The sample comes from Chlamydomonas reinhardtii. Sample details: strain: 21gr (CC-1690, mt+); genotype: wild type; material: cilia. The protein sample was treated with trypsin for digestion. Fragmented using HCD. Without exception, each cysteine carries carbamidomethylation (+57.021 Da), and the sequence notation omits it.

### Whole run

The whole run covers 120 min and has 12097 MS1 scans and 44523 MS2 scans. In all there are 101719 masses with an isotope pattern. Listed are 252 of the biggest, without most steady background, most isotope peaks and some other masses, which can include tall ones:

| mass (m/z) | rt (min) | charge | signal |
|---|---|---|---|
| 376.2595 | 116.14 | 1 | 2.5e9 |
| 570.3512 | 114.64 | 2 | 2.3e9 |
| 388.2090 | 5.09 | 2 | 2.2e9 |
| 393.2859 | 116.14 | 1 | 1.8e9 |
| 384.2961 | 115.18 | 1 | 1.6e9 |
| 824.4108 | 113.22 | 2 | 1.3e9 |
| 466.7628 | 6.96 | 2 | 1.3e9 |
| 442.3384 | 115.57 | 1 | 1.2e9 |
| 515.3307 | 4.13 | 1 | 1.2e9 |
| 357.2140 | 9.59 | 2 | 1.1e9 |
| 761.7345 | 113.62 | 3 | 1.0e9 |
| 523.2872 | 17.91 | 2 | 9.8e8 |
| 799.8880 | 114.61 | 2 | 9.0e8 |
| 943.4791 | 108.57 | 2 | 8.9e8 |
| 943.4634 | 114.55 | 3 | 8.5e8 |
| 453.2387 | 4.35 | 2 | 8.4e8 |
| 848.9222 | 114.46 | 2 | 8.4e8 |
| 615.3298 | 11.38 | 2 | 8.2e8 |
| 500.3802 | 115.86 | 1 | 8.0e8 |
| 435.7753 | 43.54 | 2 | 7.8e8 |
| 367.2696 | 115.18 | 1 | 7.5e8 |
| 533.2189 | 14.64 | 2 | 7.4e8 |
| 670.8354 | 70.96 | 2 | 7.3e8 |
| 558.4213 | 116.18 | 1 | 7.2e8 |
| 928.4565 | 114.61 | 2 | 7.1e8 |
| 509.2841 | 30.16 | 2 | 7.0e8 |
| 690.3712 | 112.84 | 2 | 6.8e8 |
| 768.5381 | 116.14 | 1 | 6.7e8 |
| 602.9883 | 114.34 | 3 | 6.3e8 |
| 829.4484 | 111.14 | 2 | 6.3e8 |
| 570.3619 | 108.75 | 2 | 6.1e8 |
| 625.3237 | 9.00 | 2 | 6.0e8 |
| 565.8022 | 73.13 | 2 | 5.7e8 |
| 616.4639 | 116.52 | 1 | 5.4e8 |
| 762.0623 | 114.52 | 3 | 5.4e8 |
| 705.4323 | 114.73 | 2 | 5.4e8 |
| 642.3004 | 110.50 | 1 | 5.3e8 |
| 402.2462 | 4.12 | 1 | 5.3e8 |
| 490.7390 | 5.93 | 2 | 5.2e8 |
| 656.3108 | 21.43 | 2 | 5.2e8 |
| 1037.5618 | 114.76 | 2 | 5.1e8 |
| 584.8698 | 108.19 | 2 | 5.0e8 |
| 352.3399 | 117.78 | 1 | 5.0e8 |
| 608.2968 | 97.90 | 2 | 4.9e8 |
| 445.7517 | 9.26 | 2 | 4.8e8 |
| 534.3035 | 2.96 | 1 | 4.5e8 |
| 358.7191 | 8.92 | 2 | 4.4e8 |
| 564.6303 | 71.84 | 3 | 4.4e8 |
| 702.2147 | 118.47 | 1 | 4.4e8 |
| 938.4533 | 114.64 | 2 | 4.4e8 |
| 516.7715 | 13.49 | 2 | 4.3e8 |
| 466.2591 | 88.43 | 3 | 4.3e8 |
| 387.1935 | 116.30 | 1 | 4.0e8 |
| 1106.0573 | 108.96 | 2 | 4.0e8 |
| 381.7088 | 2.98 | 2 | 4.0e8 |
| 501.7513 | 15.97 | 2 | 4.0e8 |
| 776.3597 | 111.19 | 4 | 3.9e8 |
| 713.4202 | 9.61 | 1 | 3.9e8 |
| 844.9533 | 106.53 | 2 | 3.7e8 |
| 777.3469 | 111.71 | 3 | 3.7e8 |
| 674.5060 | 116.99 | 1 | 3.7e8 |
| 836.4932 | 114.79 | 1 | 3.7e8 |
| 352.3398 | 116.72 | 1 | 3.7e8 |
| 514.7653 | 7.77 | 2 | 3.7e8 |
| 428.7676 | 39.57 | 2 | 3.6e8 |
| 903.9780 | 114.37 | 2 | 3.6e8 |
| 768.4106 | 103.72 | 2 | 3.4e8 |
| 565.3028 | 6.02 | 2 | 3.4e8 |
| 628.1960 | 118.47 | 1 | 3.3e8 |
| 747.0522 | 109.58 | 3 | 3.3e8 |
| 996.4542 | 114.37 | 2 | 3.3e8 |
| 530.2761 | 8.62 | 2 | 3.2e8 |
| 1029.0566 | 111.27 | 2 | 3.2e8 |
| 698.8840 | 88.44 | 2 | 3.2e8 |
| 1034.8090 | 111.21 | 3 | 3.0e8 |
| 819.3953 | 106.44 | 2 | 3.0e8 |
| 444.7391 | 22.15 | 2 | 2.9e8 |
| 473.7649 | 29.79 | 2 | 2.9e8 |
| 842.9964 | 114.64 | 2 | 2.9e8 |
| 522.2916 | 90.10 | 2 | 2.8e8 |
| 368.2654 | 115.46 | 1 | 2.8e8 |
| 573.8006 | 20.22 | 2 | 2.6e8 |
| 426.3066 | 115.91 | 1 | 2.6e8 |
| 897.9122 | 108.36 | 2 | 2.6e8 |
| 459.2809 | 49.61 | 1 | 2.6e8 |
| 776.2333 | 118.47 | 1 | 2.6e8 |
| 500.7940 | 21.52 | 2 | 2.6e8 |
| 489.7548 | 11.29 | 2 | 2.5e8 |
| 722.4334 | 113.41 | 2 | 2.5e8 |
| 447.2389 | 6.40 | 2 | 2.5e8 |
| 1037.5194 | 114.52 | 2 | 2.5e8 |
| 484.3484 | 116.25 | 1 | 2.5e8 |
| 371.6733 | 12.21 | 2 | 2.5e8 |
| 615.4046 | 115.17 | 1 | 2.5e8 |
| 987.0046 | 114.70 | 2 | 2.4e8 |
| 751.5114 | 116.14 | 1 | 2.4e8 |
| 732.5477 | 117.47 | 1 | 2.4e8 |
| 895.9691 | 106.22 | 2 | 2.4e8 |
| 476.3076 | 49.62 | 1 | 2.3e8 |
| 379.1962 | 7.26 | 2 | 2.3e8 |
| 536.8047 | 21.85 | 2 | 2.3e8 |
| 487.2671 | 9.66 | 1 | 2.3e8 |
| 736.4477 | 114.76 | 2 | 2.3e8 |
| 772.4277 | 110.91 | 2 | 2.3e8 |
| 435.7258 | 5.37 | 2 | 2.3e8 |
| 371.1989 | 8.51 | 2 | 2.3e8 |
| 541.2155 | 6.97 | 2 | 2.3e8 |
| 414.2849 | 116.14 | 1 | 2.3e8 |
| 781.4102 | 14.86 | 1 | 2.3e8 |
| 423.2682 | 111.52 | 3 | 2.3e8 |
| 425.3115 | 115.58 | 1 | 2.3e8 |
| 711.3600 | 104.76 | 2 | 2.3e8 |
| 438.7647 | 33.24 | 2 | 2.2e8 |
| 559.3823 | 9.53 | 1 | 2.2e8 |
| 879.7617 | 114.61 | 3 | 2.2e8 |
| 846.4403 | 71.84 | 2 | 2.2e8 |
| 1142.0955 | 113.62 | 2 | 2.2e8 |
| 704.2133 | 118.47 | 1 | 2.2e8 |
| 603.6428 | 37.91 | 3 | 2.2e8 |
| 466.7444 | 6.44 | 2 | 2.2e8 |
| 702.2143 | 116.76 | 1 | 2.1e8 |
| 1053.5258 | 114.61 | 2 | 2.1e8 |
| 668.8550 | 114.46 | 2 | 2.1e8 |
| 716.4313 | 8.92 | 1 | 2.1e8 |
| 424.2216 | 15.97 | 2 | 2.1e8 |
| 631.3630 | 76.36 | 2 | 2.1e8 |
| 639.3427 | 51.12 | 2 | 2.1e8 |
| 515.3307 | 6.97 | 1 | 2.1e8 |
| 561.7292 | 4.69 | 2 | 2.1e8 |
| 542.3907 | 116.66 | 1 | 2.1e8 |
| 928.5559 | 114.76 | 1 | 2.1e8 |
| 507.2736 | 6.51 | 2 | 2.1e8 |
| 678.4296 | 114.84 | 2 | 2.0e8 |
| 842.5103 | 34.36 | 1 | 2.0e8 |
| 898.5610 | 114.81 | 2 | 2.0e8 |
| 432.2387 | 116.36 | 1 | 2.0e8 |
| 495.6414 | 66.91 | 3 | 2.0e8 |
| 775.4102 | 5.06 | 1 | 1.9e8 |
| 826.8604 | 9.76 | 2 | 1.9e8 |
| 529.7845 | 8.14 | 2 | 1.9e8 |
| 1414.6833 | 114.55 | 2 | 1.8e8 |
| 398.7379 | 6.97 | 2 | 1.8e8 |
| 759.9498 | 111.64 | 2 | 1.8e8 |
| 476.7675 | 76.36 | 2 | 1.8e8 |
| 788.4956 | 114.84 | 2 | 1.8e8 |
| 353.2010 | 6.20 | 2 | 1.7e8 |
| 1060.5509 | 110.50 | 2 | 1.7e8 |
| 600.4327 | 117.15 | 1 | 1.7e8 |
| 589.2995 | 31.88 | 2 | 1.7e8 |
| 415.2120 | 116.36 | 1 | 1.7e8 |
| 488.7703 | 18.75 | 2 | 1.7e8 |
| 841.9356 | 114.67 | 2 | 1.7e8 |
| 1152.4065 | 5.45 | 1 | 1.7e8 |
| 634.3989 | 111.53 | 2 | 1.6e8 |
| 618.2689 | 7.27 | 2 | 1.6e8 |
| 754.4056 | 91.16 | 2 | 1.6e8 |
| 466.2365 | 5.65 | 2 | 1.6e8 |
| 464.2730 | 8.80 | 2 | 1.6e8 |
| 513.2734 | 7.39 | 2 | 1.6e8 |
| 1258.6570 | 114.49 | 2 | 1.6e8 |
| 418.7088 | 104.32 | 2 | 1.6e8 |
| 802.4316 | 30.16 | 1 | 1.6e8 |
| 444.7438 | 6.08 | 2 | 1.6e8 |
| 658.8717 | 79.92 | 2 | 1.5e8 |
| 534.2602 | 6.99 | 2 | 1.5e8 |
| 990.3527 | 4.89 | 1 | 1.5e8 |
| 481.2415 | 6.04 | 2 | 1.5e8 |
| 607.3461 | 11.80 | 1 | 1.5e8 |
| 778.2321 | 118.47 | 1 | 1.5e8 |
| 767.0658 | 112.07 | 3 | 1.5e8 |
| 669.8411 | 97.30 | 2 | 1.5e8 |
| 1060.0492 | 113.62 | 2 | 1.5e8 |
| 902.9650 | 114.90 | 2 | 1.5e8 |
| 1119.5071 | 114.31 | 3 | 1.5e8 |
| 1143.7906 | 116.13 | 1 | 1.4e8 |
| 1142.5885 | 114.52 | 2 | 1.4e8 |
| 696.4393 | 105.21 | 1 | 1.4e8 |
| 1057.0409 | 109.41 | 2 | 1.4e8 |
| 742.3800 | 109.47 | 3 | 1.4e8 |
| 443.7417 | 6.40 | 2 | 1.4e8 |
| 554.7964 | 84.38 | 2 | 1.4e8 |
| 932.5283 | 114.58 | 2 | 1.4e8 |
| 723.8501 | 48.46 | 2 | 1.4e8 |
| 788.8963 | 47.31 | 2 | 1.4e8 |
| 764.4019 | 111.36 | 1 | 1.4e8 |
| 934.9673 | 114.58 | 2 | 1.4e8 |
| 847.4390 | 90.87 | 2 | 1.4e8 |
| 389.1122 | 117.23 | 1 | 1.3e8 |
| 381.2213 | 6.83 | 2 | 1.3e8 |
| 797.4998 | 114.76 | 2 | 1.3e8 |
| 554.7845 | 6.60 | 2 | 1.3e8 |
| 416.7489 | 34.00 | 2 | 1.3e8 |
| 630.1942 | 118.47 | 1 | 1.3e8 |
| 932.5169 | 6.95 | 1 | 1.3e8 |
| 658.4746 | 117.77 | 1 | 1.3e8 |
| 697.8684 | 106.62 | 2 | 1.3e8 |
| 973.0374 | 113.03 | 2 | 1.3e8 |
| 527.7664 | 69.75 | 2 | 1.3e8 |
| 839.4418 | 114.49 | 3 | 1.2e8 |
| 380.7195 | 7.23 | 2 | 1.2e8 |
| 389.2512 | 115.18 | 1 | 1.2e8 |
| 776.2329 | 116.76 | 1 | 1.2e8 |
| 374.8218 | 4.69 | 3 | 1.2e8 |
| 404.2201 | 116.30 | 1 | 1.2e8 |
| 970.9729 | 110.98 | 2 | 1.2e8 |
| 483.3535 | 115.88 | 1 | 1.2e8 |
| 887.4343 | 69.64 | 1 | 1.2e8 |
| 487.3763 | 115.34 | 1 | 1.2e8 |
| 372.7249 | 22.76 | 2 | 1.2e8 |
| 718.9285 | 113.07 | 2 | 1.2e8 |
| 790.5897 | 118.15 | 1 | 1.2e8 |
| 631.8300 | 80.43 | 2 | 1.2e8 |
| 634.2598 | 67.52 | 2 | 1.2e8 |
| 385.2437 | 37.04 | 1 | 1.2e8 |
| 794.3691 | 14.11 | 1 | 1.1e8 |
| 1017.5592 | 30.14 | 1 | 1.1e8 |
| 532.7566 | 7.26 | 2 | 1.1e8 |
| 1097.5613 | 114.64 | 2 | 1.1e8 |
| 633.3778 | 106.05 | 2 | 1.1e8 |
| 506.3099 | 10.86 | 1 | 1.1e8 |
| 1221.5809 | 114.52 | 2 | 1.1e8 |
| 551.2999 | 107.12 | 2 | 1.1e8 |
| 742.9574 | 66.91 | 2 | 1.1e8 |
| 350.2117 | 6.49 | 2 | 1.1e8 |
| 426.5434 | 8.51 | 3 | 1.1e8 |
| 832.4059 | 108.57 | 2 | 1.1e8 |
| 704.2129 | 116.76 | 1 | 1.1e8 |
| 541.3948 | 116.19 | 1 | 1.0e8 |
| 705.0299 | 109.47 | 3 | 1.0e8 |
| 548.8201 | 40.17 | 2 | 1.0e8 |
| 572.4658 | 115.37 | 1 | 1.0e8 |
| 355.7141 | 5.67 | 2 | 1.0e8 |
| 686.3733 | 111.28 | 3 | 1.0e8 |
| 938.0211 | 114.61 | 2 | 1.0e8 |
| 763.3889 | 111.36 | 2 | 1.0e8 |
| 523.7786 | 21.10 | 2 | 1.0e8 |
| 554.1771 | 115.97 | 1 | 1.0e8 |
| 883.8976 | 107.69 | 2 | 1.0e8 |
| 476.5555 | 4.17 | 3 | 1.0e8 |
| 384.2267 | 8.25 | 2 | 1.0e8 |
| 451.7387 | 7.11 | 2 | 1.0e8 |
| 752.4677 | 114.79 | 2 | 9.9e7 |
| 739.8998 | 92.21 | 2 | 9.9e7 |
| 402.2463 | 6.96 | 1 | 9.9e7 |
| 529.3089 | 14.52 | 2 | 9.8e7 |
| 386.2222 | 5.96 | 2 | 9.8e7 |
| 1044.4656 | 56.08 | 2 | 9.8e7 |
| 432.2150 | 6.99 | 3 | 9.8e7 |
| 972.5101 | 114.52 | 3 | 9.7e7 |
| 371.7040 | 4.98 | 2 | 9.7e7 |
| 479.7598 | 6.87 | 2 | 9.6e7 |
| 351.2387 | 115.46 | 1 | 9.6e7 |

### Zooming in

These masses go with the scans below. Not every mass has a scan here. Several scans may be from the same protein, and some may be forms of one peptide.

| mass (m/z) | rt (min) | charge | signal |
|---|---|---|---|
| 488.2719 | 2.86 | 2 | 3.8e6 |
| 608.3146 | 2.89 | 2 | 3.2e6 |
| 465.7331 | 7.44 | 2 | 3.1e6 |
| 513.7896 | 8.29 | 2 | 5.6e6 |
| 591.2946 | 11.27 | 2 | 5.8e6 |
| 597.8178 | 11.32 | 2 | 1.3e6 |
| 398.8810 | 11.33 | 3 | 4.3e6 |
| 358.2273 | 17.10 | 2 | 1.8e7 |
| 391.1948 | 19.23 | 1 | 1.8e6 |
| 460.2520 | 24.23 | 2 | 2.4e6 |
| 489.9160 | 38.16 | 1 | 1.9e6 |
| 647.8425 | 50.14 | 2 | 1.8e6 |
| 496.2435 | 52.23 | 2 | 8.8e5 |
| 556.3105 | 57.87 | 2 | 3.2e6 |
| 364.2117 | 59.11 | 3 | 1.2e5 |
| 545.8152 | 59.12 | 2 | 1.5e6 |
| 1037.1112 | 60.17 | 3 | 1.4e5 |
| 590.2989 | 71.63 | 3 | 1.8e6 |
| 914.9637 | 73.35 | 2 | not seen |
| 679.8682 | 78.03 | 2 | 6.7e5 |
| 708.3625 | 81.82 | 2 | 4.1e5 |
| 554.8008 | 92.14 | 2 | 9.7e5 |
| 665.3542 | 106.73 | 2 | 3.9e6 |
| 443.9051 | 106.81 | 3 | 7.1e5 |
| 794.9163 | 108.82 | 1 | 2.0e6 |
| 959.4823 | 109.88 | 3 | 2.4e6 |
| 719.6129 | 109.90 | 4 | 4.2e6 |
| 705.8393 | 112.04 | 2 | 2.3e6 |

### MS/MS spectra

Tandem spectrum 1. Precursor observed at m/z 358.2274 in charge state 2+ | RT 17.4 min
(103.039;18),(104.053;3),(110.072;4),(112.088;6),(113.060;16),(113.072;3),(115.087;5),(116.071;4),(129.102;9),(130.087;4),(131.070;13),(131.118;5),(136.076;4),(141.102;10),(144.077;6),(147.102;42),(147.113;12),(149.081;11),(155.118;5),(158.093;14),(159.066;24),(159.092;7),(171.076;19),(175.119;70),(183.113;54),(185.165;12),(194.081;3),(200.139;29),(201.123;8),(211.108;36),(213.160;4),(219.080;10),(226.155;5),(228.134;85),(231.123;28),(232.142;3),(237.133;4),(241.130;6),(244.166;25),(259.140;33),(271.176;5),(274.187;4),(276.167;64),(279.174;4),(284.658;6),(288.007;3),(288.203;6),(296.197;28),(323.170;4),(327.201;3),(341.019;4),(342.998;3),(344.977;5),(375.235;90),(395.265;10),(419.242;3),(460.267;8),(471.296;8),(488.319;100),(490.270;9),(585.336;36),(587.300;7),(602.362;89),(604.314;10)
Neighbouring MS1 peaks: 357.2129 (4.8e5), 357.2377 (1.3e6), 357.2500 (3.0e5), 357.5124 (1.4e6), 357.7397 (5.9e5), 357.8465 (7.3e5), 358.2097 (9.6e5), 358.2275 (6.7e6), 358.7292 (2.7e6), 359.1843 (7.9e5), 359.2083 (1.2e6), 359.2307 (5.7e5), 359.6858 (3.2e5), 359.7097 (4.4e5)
Call: unknown

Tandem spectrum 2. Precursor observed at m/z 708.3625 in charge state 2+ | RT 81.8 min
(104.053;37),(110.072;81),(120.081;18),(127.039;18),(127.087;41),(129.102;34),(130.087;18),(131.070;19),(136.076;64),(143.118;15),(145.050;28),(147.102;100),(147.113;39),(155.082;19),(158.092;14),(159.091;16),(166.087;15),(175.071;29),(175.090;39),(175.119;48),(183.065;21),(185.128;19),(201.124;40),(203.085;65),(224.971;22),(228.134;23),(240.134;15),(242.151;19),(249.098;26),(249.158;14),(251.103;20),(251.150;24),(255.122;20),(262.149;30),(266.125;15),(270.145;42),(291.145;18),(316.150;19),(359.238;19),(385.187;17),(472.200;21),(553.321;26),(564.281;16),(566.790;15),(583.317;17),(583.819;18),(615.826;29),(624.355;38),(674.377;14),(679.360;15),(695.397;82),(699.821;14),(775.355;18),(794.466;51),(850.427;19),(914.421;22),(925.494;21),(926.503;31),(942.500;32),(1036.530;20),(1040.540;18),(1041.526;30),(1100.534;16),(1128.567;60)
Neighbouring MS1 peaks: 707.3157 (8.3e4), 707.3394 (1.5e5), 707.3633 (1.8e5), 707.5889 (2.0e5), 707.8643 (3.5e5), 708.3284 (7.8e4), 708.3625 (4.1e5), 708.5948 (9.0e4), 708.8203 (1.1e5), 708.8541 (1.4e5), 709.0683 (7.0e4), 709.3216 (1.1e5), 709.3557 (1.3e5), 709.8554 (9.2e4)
Call: SSLSDMVAAGHALR with an M+1 precursor (99%)
From: Cilia- and flagella-associated protein 263 (CHLRE_17g717150v5, A0A2K3CQ22)
Labelled peaks: 104.053 -> imm(M); 110.072 -> imm(H); 158.092 -> y1-NH3; 175.071 -> b2; 175.119 -> y1; 242.151 -> int VAA; 266.125 -> int AGH; 270.145 -> b3-H2O; 316.150 -> int LSD; 359.238 -> y3; 472.200 -> b5-H2O; 553.321 -> y5; 564.281 -> y11^2; 624.355 -> y6; 695.397 -> y7; 794.466 -> y8; 925.494 -> y9; 926.503 -> y9+i; 1040.540 -> y10

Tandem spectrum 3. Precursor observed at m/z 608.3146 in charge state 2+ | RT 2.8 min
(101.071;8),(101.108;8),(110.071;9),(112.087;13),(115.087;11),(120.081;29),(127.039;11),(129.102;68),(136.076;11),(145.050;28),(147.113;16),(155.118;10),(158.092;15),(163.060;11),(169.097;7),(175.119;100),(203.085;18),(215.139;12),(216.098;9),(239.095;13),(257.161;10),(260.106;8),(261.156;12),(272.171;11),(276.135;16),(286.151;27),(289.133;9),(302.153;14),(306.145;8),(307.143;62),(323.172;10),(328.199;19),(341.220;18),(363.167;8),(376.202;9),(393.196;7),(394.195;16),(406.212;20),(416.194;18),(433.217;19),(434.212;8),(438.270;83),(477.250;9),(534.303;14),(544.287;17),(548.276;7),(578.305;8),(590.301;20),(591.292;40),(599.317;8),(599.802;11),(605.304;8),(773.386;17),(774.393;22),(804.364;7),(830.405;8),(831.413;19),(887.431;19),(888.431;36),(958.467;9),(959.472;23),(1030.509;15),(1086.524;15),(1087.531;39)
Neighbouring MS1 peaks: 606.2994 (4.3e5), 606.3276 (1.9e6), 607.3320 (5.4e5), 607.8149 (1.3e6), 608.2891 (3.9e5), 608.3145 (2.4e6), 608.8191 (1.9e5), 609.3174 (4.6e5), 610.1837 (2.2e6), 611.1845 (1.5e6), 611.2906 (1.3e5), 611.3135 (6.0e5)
Call: KGAAGGPAGANTSR with an M+1 precursor (90%)
From: Cilia- and flagella-associated protein 263 (CHLRE_17g717150v5, A0A2K3CQ22)
Labelled peaks: 101.108 -> a1; 112.087 -> imm(R-NH3); 158.092 -> y1-NH3; 169.097 -> b2-NH3; 175.119 -> y1; 257.161 -> b3; 328.199 -> b4; 548.276 -> y5; 605.304 -> y6; 773.386 -> y8; 774.393 -> y8+i; 830.405 -> y9; 831.413 -> y9+i; 887.431 -> y10; 888.431 -> y10+i; 958.467 -> y11; 959.472 -> y11+i; 1086.524 -> y13; 1087.531 -> y13+i

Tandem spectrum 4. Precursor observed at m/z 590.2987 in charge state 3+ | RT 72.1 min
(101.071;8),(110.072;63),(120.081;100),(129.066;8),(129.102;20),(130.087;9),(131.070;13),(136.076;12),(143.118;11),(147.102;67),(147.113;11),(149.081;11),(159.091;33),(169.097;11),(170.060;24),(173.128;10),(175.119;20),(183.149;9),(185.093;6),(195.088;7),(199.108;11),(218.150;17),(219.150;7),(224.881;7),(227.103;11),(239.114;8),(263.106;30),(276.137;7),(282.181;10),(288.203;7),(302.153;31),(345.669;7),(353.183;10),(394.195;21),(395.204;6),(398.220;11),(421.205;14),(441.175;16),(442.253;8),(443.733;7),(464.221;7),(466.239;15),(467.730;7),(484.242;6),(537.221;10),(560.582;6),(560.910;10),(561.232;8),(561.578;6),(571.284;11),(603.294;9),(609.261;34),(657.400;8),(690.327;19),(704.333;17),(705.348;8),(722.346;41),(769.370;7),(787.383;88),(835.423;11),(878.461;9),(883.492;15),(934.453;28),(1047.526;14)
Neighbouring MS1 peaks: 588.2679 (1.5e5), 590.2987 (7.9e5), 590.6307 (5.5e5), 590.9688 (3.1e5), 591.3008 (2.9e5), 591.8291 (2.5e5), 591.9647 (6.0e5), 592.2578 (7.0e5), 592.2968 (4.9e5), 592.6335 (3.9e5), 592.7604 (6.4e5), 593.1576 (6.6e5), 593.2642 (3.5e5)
Call: HTSDPALLFPSHAYGR (99%)
From: Uncharacterized protein (CHLRE_01g009800v5, A8JCZ9)
Labelled peaks: 110.072 -> imm(H); 120.081 -> imm(F); 136.076 -> imm(Y); 169.097 -> int PA; 175.119 -> y1; 185.093 -> int PS; 239.114 -> b2; 282.181 -> int PAL; 302.153 -> y5^2; 345.669 -> y6^2; 394.195 -> y7^2; 395.204 -> y3; 441.175 -> b4; 466.239 -> y4; 467.730 -> y8^2; 603.294 -> y5; 609.261 -> b6; 690.327 -> y6; 704.333 -> b7-H2O; 722.346 -> b7; 769.370 -> b14^2; 787.383 -> y7; 835.423 -> b8; 934.453 -> y8; 1047.526 -> y9

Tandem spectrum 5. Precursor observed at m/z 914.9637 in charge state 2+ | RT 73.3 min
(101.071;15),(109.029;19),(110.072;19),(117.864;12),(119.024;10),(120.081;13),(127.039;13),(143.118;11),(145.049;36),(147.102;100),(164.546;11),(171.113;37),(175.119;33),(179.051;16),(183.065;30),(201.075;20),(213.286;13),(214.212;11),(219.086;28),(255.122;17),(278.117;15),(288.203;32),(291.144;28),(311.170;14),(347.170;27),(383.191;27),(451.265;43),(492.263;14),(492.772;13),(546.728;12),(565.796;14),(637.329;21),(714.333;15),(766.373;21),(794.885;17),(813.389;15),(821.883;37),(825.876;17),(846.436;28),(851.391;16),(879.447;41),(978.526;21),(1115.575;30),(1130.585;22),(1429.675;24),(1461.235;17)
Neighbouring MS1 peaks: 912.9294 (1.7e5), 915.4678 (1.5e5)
Call: no confident match

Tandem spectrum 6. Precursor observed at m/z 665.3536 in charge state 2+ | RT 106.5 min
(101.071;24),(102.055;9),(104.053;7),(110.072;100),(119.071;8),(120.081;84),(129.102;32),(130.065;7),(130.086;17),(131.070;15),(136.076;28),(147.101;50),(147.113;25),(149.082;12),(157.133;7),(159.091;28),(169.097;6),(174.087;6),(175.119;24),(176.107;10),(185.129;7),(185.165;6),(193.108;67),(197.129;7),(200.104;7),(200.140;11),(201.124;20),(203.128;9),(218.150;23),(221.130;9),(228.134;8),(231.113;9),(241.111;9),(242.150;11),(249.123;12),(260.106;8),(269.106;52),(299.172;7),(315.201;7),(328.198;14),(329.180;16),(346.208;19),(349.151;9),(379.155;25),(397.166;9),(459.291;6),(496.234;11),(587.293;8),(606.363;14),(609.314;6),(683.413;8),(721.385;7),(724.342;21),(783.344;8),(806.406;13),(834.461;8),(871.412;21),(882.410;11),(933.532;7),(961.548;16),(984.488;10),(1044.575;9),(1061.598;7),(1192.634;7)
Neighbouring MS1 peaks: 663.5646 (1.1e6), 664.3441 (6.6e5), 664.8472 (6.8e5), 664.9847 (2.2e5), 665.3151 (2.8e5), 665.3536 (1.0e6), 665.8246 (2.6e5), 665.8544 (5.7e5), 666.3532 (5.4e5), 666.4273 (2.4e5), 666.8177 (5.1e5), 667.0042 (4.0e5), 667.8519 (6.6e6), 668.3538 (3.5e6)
Call: HMQVLDFIQAK (99%)
From: Uncharacterized protein (CHLRE_01g009800v5, A8JCZ9)
Labelled peaks: 101.071 -> imm(Q); 104.053 -> imm(M); 110.072 -> imm(H); 120.081 -> imm(F); 129.102 -> y1-H2O; 130.086 -> y1-NH3; 147.113 -> y1; 200.104 -> int QA; 200.140 -> y2-H2O; 201.124 -> y2-NH3; 218.150 -> y2; 228.134 -> int QV; 241.111 -> a2; 242.150 -> int IQ; 260.106 -> int MQ; 269.106 -> b2; 328.198 -> y3-H2O; 329.180 -> y3-NH3; 346.208 -> y3; 379.155 -> b3-H2O; 397.166 -> b3; 459.291 -> y4; 496.234 -> b4; 606.363 -> y5; 609.314 -> b5; 721.385 -> y6; 724.342 -> b6; 834.461 -> y7; 871.412 -> b7; 933.532 -> y8; 984.488 -> b8; 1044.575 -> y9-NH3; 1061.598 -> y9; 1192.634 -> y10

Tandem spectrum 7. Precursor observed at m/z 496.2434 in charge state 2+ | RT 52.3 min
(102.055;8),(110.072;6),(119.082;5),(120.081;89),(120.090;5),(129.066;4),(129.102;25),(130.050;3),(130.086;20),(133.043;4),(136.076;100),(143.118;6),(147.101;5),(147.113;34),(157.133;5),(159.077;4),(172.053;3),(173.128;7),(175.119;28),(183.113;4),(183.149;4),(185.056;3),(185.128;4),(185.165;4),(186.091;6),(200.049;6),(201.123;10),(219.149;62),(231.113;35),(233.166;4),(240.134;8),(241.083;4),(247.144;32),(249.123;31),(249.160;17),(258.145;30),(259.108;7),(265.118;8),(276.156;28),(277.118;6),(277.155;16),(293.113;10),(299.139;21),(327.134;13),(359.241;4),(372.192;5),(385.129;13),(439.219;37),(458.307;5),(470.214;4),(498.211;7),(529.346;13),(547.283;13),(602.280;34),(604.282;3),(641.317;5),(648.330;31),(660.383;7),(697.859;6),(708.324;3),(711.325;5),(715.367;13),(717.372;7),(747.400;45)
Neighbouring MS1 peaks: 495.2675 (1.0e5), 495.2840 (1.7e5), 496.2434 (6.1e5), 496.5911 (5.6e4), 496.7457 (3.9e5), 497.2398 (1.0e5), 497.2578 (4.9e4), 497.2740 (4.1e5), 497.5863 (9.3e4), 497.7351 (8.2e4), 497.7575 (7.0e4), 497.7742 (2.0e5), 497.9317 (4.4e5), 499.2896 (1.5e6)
Call: EFLYYEK (99%)
From: Tubulin-specific chaperone A (CHLRE_16g670800v5, A8ISI4)
Labelled peaks: 102.055 -> a1; 120.081 -> imm(F); 129.102 -> y1-H2O; 130.086 -> y1-NH3; 136.076 -> imm(Y); 147.113 -> y1; 249.123 -> a2; 249.160 -> int LY-CO; 258.145 -> y2-H2O; 259.108 -> b2-H2O; 265.118 -> int YE-CO; 276.156 -> y2; 277.118 -> b2; 277.155 -> int LY; 293.113 -> int YE; 299.139 -> int YY-CO; 327.134 -> int YY; 372.192 -> b3-H2O; 439.219 -> y3; 602.280 -> y4; 715.367 -> y5

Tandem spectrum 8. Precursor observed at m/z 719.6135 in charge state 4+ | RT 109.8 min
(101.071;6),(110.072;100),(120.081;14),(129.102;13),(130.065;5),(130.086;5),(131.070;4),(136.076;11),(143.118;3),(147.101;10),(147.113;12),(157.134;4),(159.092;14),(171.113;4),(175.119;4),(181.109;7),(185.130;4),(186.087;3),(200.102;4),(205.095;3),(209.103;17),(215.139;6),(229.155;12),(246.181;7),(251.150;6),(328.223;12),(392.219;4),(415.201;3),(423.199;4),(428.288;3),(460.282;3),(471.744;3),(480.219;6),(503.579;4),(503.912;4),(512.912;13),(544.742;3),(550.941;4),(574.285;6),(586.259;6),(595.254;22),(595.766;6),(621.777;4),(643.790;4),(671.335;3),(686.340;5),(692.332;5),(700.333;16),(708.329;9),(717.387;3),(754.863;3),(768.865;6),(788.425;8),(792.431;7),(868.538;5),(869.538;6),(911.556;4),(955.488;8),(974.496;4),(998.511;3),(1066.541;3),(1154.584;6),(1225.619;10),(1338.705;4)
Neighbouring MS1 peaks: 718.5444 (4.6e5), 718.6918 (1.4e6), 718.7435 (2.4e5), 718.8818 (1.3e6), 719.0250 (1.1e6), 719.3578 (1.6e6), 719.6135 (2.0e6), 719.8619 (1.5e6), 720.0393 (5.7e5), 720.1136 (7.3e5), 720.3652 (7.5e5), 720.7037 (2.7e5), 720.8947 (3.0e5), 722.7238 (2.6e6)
Call: HAEAADLHNETPLHIAAQYGQFDVVK with an M+1 precursor (99%)
From: Uncharacterized protein (CHLRE_02g105300v5, A8I471)
Labelled peaks: 101.071 -> imm(Q); 110.072 -> imm(H); 120.081 -> imm(F); 129.102 -> y1-H2O; 130.086 -> y1-NH3; 136.076 -> imm(Y); 147.113 -> y1; 157.134 -> int IA-CO; 181.109 -> a2; 185.130 -> int IA; 186.087 -> int GQ; 200.102 -> int AQ; 205.095 -> b4^2; 209.103 -> b2; 229.155 -> y2-NH3; 246.181 -> y2; 251.150 -> int LH; 328.223 -> y3-NH3; 423.199 -> b8^2; 460.282 -> y4; 480.219 -> b5; 512.912 -> b14^3; 544.742 -> b10^2; 574.285 -> b16^3; 586.259 -> b11-H2O^2; 643.790 -> b12^2; 700.333 -> b13^2; 708.329 -> b7; 717.387 -> y6-H2O; 768.865 -> b14^2; 792.431 -> y7; 955.488 -> y8; 1154.584 -> y10; 1225.619 -> y11; 1338.705 -> y12

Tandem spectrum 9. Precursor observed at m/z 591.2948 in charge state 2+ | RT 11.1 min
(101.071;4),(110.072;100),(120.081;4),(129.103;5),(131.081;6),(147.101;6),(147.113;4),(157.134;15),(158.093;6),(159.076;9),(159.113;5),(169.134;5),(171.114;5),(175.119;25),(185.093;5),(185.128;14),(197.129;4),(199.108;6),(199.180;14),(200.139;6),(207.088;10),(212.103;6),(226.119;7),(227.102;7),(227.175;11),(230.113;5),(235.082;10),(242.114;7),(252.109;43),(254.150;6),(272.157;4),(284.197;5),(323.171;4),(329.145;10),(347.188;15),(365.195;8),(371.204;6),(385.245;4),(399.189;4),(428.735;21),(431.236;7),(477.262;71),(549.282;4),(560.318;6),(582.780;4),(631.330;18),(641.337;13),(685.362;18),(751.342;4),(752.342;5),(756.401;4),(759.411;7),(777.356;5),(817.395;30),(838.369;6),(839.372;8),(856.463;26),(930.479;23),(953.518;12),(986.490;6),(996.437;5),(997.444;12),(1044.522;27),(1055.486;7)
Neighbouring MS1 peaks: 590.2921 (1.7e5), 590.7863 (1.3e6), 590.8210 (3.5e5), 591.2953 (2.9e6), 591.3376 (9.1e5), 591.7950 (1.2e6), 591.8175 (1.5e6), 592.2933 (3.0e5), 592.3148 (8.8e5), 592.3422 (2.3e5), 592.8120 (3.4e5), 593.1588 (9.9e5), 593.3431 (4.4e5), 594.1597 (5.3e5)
Call: HNIWAEQQR (99%)
From: Uncharacterized protein (CHLRE_01g009800v5, A8JCZ9)
Labelled peaks: 101.071 -> imm(Q); 110.072 -> imm(H); 158.093 -> y1-NH3; 175.119 -> y1; 235.082 -> b2-NH3; 252.109 -> b2; 329.145 -> int AEQ; 365.195 -> b3; 431.236 -> y3; 582.780 -> p-NH3^2; 817.395 -> y6; 930.479 -> y7; 1044.522 -> y8
Another precursor seems to contribute: GATPPQAATAAAR/2 at m/z 591.82, with 230.113 -> b3; 560.318 -> y6; 759.411 -> y8; 856.463 -> y9; 953.518 -> y10

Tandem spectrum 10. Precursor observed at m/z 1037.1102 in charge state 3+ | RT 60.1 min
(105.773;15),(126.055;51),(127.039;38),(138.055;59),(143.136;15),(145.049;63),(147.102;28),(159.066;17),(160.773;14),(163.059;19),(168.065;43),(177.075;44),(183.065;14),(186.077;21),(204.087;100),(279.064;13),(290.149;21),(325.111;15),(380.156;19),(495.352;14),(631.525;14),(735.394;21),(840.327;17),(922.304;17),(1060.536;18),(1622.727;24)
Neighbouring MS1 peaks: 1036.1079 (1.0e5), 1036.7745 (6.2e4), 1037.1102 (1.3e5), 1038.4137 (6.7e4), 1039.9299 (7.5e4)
Call: none found

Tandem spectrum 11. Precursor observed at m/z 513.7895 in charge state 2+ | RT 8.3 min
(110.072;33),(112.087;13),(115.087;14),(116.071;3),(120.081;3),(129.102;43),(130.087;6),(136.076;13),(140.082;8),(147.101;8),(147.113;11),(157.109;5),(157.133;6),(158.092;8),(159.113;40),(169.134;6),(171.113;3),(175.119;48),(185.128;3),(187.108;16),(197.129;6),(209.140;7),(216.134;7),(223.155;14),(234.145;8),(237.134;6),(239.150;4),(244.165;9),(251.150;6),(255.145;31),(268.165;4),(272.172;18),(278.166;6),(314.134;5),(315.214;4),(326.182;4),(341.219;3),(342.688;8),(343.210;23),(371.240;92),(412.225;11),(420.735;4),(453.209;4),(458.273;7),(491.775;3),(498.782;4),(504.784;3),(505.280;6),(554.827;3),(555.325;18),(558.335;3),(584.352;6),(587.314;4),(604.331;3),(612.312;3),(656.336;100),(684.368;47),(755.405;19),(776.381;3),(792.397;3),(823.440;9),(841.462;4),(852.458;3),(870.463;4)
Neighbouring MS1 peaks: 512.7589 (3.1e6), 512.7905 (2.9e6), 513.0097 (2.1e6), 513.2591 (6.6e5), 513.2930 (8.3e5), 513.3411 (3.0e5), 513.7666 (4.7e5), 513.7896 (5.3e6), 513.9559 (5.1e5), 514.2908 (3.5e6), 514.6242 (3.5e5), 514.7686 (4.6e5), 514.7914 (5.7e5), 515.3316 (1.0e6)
Call: SVRPTDVPR (99%)
From: Uncharacterized protein (CHLRE_01g009800v5, A8JCZ9)
Labelled peaks: 112.087 -> imm(R-NH3); 157.109 -> y1-H2O; 158.092 -> y1-NH3; 159.113 -> a2; 169.134 -> int VP-CO; 175.119 -> y1; 187.108 -> b2; 197.129 -> int VP; 255.145 -> y2-NH3; 272.172 -> y2; 314.134 -> int PTD; 315.214 -> a3; 326.182 -> b3-NH3; 342.688 -> y6^2; 343.210 -> b3; 371.240 -> y3; 412.225 -> y7-NH3^2; 420.735 -> y7^2; 504.784 -> p-H2O^2; 505.280 -> p-NH3^2; 587.314 -> y5; 656.336 -> b6; 684.368 -> y6; 755.405 -> b7; 823.440 -> y7-NH3; 852.458 -> b8

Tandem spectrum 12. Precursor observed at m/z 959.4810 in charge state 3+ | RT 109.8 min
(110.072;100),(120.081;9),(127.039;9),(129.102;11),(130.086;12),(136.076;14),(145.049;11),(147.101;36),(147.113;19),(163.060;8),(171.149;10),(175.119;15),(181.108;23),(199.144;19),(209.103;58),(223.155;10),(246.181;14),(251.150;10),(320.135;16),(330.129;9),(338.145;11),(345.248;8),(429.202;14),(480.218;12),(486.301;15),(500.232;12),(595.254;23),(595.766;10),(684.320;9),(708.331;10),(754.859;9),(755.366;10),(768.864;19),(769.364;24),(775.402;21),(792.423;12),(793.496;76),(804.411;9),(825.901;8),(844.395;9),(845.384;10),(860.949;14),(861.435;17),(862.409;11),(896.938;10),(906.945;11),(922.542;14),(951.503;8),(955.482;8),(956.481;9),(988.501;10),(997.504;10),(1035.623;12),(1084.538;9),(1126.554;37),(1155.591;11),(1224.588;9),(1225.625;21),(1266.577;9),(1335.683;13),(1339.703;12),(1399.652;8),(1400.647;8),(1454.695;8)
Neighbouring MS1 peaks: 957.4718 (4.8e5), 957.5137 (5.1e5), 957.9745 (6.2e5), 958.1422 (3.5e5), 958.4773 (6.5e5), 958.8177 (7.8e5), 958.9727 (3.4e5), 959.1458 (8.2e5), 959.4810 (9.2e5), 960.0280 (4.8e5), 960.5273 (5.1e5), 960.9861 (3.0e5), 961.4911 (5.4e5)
Call: HAEAADLHN(+0.98)ETPLHIAAQYGQFDVVK with an M+1 precursor (80%); alternatively HAEAADLHNETPLHIAAQYGQFDVVK with an M+2 precursor (5%)
A deamidated peptide is hard to tell from a heavier isotope of the unmodified one.
From: Uncharacterized protein (CHLRE_02g105300v5, A8I471)
Labelled peaks (best match): 110.072 -> imm(H); 120.081 -> imm(F); 129.102 -> y1-H2O; 130.086 -> y1-NH3; 136.076 -> imm(Y); 147.113 -> y1; 171.149 -> int VV-CO; 181.108 -> a2; 199.144 -> int VV; 209.103 -> b2; 223.155 -> int LH-CO; 246.181 -> y2; 251.150 -> int LH; 320.135 -> b3-H2O; 338.145 -> b3; 345.248 -> y3; 480.218 -> b5; 595.254 -> b6; 595.766 -> b11^2; 708.331 -> b7; 769.364 -> b14^2; 775.402 -> y7-NH3; 792.423 -> y7; 825.901 -> b15^2; 845.384 -> b8; 896.938 -> b17^2; 955.482 -> y8; 956.481 -> y8+i; 1084.538 -> y19^2; 1225.625 -> y11; 1400.647 -> b13

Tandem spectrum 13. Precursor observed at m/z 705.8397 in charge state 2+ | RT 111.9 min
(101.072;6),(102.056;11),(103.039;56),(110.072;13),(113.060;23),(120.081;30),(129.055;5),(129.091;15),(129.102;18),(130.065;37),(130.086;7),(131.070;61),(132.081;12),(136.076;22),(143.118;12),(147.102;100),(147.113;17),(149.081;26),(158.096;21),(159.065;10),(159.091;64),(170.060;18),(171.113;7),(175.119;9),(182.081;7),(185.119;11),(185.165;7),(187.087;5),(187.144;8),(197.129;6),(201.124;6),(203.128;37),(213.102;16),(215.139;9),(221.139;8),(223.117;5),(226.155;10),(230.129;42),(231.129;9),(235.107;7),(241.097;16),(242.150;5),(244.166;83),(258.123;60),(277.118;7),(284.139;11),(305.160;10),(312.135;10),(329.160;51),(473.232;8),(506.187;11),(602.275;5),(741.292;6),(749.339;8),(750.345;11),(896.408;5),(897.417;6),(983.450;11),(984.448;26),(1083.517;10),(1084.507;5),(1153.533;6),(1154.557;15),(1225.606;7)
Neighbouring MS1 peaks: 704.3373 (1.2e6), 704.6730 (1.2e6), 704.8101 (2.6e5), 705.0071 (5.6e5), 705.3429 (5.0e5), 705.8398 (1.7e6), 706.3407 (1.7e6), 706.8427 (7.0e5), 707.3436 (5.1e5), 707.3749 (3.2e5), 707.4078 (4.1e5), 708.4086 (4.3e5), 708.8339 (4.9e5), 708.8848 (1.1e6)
Call: WAAVSFFENDPK (99%)
From: Uncharacterized protein (CHLRE_01g009800v5, A8JCZ9)
Labelled peaks: 102.056 -> imm(E); 120.081 -> imm(F); 129.102 -> y1-H2O; 130.086 -> y1-NH3; 147.113 -> y1; 159.091 -> imm(W); 226.155 -> y2-H2O; 230.129 -> a2; 242.150 -> int AAV; 244.166 -> y2; 258.123 -> b2; 329.160 -> b3; 473.232 -> y4; 506.187 -> int FEND; 602.275 -> y5; 749.339 -> y6; 896.408 -> y7; 983.450 -> y8; 1153.533 -> y10

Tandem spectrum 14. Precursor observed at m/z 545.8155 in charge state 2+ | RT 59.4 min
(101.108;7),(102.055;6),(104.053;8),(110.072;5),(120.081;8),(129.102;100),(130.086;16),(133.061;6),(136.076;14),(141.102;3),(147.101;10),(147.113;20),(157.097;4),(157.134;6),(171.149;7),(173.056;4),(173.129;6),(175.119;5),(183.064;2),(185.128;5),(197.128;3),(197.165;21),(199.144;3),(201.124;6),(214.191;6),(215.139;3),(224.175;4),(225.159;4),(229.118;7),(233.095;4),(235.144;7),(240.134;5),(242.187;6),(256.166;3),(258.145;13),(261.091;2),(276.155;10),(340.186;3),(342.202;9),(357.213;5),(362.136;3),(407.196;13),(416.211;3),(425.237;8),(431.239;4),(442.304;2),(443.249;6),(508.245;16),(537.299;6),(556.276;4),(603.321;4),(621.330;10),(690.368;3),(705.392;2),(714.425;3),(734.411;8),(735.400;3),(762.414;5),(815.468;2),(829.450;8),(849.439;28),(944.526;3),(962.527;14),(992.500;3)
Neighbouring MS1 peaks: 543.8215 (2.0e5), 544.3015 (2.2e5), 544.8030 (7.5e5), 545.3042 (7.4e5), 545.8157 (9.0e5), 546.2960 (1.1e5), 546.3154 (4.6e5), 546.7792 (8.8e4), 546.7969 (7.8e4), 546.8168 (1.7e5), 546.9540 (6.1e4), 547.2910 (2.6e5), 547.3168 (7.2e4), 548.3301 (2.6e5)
Call: KIDILTMEK (99%)
From: Cilia- and flagella-associated protein 263 (CHLRE_17g717150v5, A0A2K3CQ22)
Labelled peaks: 101.108 -> a1; 102.055 -> imm(E); 104.053 -> imm(M); 129.102 -> y1-H2O; 130.086 -> y1-NH3; 147.113 -> y1; 214.191 -> a2; 224.175 -> b2-H2O; 225.159 -> b2-NH3; 242.187 -> b2; 258.145 -> y2-H2O; 276.155 -> y2; 340.186 -> b3-NH3; 342.202 -> int IDI; 357.213 -> b3; 362.136 -> int TME; 407.196 -> y3; 443.249 -> int DILT; 508.245 -> y4; 537.299 -> p-NH3^2; 603.321 -> y5-H2O; 621.330 -> y5; 734.411 -> y6; 815.468 -> b7; 849.439 -> y7; 962.527 -> y8

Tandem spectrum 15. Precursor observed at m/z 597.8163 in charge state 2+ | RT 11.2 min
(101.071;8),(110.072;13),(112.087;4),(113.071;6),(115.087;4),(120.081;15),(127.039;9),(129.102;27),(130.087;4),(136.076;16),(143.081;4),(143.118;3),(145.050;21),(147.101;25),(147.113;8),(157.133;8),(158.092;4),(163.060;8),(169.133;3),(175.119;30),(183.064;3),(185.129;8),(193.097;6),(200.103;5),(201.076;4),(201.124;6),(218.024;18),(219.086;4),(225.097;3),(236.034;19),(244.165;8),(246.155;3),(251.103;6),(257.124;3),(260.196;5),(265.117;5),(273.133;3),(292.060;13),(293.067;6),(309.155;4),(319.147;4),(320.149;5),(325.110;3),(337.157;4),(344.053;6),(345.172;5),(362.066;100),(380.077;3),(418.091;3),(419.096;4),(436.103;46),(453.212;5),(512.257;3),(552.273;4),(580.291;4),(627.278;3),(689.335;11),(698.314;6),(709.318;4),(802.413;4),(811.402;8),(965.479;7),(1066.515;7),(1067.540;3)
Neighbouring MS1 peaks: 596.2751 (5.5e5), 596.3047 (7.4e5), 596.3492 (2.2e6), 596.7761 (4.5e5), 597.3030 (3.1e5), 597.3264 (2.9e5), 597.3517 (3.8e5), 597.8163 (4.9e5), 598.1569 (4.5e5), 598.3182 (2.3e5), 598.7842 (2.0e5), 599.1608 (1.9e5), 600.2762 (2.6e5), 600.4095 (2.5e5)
Call: KTYIHVYDR (95%)
From: Uncharacterized protein (CHLRE_01g009800v5, A8JCZ9)
Labelled peaks: 110.072 -> imm(H); 112.087 -> imm(R-NH3); 136.076 -> imm(Y); 158.092 -> y1-NH3; 175.119 -> y1; 345.172 -> y5^2; 453.212 -> y3; 552.273 -> y4; 689.335 -> y5; 802.413 -> y6; 965.479 -> y7; 1066.515 -> y8

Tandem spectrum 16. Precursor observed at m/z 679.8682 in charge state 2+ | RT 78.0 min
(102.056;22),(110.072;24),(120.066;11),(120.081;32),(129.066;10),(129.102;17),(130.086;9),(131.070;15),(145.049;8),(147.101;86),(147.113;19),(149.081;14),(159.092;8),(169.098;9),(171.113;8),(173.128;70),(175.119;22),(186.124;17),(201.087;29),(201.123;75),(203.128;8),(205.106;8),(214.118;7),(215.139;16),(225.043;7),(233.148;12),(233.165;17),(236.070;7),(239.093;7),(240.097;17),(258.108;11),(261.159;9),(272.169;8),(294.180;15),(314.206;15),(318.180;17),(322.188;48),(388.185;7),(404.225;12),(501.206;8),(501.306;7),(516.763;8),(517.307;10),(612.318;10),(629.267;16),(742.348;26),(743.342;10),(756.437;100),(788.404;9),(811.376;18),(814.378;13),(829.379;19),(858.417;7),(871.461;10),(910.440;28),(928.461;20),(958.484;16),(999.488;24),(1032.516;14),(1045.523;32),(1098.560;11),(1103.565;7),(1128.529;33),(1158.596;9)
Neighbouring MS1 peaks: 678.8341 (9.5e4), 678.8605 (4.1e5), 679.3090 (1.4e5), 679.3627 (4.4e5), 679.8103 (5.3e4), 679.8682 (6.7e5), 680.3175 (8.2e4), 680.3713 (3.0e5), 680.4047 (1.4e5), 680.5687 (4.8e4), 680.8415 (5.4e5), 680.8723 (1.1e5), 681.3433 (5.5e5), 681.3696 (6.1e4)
Call: SLISSDPAAIGATR (99%)
From: Uncharacterized protein (CHLRE_01g009800v5, A8JCZ9)
Labelled peaks: 173.128 -> a2; 175.119 -> y1; 201.123 -> b2; 314.206 -> b3; 404.225 -> y4; 517.307 -> y5; 756.437 -> y8; 871.461 -> y9; 958.484 -> y10; 1045.523 -> y11; 1158.596 -> y12

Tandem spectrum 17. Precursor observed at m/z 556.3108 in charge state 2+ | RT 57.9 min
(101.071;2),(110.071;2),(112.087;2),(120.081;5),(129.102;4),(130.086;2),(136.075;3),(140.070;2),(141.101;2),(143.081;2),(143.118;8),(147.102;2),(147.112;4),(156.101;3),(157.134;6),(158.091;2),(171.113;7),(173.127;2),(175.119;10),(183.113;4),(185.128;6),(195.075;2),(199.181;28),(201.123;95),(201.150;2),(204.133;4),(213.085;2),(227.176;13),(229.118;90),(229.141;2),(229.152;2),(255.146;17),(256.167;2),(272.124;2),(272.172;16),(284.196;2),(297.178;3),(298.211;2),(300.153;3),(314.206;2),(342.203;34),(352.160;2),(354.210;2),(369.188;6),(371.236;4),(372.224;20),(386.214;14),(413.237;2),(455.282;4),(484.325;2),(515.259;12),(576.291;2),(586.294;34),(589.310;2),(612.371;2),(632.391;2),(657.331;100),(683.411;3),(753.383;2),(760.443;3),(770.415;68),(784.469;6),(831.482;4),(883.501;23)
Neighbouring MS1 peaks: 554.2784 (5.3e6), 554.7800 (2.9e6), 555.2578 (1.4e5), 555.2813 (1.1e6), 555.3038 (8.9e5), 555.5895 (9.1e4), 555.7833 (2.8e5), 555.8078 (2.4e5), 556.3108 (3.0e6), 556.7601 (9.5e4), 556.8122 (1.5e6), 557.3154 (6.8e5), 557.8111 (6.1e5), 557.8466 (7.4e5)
Call: DIIIAAENPR (99%)
From: Cilia- and flagella-associated protein 263 (CHLRE_17g717150v5, A0A2K3CQ22)
Labelled peaks: 112.087 -> imm(R-NH3); 143.081 -> int AA; 157.134 -> int IA-CO; 158.091 -> y1-NH3; 175.119 -> y1; 185.128 -> int IA; 199.181 -> int II-CO; 201.123 -> a2; 227.176 -> int II; 229.118 -> b2; 255.146 -> y2-NH3; 256.167 -> int IAA; 272.124 -> int AAE; 272.172 -> y2; 298.211 -> int IIA; 314.206 -> a3; 342.203 -> b3; 369.188 -> y3-NH3; 386.214 -> y3; 455.282 -> b4; 515.259 -> y4; 586.294 -> y5; 657.331 -> y6; 753.383 -> y7-NH3; 770.415 -> y7; 883.501 -> y8

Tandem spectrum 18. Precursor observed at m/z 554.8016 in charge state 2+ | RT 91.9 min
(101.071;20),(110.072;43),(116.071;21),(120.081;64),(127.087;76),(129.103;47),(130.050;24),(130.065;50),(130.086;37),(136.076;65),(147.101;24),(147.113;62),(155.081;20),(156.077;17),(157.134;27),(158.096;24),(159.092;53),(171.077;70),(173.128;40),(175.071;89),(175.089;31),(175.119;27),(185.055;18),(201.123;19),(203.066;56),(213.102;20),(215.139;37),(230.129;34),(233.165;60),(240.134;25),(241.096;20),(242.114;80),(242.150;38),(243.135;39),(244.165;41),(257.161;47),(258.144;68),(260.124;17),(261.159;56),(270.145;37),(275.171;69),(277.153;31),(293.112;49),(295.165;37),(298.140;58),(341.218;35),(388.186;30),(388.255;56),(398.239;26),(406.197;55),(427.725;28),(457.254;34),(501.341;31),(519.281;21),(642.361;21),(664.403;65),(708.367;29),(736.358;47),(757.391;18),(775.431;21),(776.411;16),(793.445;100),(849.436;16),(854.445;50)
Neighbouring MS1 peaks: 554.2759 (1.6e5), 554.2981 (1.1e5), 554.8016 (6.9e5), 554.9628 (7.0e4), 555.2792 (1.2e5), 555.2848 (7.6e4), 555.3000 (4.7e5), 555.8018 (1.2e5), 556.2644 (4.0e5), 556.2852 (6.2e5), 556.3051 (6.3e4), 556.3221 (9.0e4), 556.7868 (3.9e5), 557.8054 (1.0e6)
Call: DSIEYLLQK (99%)
From: Uncharacterized protein (CHLRE_02g105300v5, A8I471)
Labelled peaks: 101.071 -> imm(Q); 129.103 -> y1-H2O; 130.086 -> y1-NH3; 136.076 -> imm(Y); 147.113 -> y1; 175.071 -> a2; 185.055 -> b2-H2O; 203.066 -> b2; 257.161 -> y2-H2O; 258.144 -> y2-NH3; 275.171 -> y2; 298.140 -> b3-H2O; 388.186 -> int IEY-H2O; 388.255 -> y3; 406.197 -> int IEY; 501.341 -> y4; 519.281 -> int IEYL; 664.403 -> y5; 775.431 -> y6-H2O; 793.445 -> y6

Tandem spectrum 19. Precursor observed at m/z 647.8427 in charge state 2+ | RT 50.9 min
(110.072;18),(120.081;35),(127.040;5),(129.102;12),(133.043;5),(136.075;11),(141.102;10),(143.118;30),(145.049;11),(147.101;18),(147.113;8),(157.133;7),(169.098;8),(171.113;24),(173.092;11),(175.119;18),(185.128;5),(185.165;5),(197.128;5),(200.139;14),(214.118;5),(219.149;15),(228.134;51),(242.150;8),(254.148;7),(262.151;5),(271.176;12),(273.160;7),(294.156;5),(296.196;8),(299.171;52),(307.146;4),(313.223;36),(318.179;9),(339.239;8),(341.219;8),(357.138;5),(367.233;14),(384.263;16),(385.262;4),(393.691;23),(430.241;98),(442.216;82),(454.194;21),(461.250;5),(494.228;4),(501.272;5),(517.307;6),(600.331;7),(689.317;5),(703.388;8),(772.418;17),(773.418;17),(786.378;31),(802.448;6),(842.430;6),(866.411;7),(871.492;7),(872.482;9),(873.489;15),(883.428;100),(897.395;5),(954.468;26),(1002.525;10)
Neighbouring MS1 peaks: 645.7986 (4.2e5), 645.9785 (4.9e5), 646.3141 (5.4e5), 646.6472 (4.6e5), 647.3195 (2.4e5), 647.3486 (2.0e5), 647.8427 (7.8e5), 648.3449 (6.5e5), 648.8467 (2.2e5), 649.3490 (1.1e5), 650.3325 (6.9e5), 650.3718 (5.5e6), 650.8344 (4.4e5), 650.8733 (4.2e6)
Call: LGGIAPPSGDPASR (99%)
From: Uncharacterized protein (CHLRE_01g009800v5, A8JCZ9)
Labelled peaks: 141.102 -> int AP-CO; 143.118 -> a2; 157.133 -> int IA-CO; 169.098 -> int AP; 171.113 -> b2; 175.119 -> y1; 185.128 -> int IA; 200.139 -> a3; 228.134 -> b3; 242.150 -> int GIA; 262.151 -> y2; 299.171 -> int GGIA; 313.223 -> a4; 341.219 -> b4; 357.138 -> int PSGD; 393.691 -> y8^2; 430.241 -> y4; 442.216 -> y9^2; 454.194 -> int PPSGD; 689.317 -> y7; 786.378 -> y8; 883.428 -> y9; 954.468 -> y10

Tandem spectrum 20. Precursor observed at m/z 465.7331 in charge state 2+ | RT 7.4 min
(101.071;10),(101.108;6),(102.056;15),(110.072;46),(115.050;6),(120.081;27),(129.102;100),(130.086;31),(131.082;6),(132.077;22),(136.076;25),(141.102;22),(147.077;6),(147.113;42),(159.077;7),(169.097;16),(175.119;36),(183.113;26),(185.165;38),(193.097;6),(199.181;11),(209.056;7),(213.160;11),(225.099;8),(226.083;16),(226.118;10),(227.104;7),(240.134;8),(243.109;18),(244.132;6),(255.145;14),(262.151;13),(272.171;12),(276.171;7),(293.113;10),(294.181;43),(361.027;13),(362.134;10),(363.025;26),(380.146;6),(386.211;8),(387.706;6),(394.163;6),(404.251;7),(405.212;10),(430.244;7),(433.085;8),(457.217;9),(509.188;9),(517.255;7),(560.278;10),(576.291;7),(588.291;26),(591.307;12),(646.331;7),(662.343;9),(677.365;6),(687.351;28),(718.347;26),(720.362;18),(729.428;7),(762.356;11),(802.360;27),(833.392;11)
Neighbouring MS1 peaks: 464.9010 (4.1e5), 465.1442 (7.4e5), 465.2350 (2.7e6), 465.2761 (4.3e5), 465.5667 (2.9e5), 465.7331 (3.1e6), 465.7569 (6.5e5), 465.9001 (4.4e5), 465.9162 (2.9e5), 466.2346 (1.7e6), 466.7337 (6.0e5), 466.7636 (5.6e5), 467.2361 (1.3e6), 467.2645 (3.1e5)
Call: KDTYEFK (99%)
From: Cilia- and flagella-associated protein 263 (CHLRE_17g717150v5, A0A2K3CQ22)
Labelled peaks: 101.108 -> a1; 102.056 -> imm(E); 120.081 -> imm(F); 129.102 -> y1-H2O; 130.086 -> y1-NH3; 136.076 -> imm(Y); 147.113 -> y1; 226.118 -> b2-H2O; 227.104 -> b2-NH3; 244.132 -> b2; 276.171 -> y2-H2O; 294.181 -> y2; 362.134 -> int DTY-H2O; 380.146 -> int DTY; 394.163 -> int TYE; 405.212 -> y3-H2O; 457.217 -> p-NH3^2; 509.188 -> int DTYE; 802.360 -> y6

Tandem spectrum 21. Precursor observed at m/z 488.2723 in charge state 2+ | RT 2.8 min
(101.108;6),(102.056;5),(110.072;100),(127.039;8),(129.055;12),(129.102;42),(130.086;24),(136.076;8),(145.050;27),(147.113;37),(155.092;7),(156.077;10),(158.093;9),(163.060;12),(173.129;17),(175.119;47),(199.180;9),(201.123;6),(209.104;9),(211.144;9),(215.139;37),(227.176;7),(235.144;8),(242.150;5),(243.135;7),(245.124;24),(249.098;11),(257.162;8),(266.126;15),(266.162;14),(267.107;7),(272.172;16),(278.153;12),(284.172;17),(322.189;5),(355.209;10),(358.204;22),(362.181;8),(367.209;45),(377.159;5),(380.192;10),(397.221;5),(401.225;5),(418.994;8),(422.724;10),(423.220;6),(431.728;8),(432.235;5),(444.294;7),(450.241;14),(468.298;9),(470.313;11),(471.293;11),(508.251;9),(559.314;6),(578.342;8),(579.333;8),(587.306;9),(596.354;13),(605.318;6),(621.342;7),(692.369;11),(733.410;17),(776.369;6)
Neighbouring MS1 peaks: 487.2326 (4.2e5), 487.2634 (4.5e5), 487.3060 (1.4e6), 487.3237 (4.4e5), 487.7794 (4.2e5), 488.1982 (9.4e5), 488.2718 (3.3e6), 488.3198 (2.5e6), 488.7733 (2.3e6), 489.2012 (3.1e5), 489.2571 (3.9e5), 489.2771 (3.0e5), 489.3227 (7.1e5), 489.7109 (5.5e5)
Call: LEHQLAHK (99%)
From: Cilia- and flagella-associated protein 263 (CHLRE_17g717150v5, A0A2K3CQ22)
Labelled peaks: 101.108 -> imm(K); 102.056 -> imm(E); 110.072 -> imm(H); 129.102 -> y1-H2O; 130.086 -> y1-NH3; 147.113 -> y1; 209.104 -> int AH; 215.139 -> a2; 242.150 -> int QL; 243.135 -> b2; 249.098 -> int EH-H2O; 266.126 -> int HQ; 266.162 -> y2-H2O; 267.107 -> int EH; 284.172 -> y2; 322.189 -> int LAH; 355.209 -> y3; 362.181 -> b3-H2O; 367.209 -> y6^2; 380.192 -> b3; 422.724 -> y7-H2O^2; 423.220 -> y7-NH3^2; 431.728 -> y7^2; 468.298 -> y4; 508.251 -> b4; 579.333 -> y5-NH3; 596.354 -> y5; 621.342 -> b5; 692.369 -> b6; 733.410 -> y6

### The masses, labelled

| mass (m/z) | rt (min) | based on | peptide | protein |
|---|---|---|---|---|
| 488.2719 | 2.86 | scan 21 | LEHQLAHK | Cilia- and flagella-associated protein 263 (A0A2K3CQ22) |
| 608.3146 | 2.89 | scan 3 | KGAAGGPAGANTSR with an M+1 precursor | Cilia- and flagella-associated protein 263 (A0A2K3CQ22) |
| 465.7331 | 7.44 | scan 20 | KDTYEFK | Cilia- and flagella-associated protein 263 (A0A2K3CQ22) |
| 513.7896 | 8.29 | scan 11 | SVRPTDVPR | Uncharacterized protein (A8JCZ9) |
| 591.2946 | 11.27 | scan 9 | HNIWAEQQR | Uncharacterized protein (A8JCZ9) |
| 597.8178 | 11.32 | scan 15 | KTYIHVYDR | Uncharacterized protein (A8JCZ9) |
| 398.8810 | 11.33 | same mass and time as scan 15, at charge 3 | KTYIHVYDR | Uncharacterized protein (A8JCZ9) |
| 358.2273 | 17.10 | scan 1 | unknown | - |
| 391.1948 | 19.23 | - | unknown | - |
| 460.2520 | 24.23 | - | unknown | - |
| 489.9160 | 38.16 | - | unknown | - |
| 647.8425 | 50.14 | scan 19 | LGGIAPPSGDPASR | Uncharacterized protein (A8JCZ9) |
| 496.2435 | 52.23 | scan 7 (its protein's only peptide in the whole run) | EFLYYEK | Tubulin-specific chaperone A (A8ISI4) (rests on one peptide) |
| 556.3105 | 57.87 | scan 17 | DIIIAAENPR | Cilia- and flagella-associated protein 263 (A0A2K3CQ22) |
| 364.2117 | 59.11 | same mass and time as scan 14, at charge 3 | KIDILTMEK | Cilia- and flagella-associated protein 263 (A0A2K3CQ22) |
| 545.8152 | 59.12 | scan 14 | KIDILTMEK | Cilia- and flagella-associated protein 263 (A0A2K3CQ22) |
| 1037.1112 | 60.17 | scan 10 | unknown | - |
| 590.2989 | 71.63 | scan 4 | HTSDPALLFPSHAYGR | Uncharacterized protein (A8JCZ9) |
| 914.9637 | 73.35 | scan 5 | unknown | - |
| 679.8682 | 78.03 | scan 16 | SLISSDPAAIGATR | Uncharacterized protein (A8JCZ9) |
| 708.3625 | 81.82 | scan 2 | SSLSDMVAAGHALR with an M+1 precursor | Cilia- and flagella-associated protein 263 (A0A2K3CQ22) |
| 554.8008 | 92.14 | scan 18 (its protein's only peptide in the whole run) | DSIEYLLQK | Uncharacterized protein (A8I471) (rests on one peptide) |
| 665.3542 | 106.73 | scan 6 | HMQVLDFIQAK | Uncharacterized protein (A8JCZ9) |
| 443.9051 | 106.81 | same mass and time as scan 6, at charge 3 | HMQVLDFIQAK | Uncharacterized protein (A8JCZ9) |
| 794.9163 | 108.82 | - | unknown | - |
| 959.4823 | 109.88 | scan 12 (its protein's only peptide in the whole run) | HAEAADLHN(+0.98)ETPLHIAAQYGQFDVVK with an M+1 precursor (uncertain) | Uncharacterized protein (A8I471) (rests on one peptide) |
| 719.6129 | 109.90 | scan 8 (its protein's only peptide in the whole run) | HAEAADLHNETPLHIAAQYGQFDVVK with an M+1 precursor | Uncharacterized protein (A8I471) (rests on one peptide) |
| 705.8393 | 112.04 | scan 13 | WAAVSFFENDPK | Uncharacterized protein (A8JCZ9) |

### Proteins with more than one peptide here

- Scans 2, 3, 14, 17, 20 and 21: 6 peptides of Cilia- and flagella-associated protein 263 (CHLRE_17g717150v5, A0A2K3CQ22). These scans cover residues 71-84, 151-157, 159-168, 209-216, 268-281 and 350-358 of its 409 residues.
- Scans 4, 6, 9, 11, 13, 15, 16 and 19: 8 peptides of Uncharacterized protein (CHLRE_01g009800v5, A8JCZ9). These scans cover residues 22-37, 101-114, 133-141, 145-156, 161-171, 187-195, 260-273 and 365-373 of its 447 residues.
- Scans 8, 12 and 18: 2 peptides of Uncharacterized protein (CHLRE_02g105300v5, A8I471). These scans cover residues 57-82 and 146-154 of its 191 residues.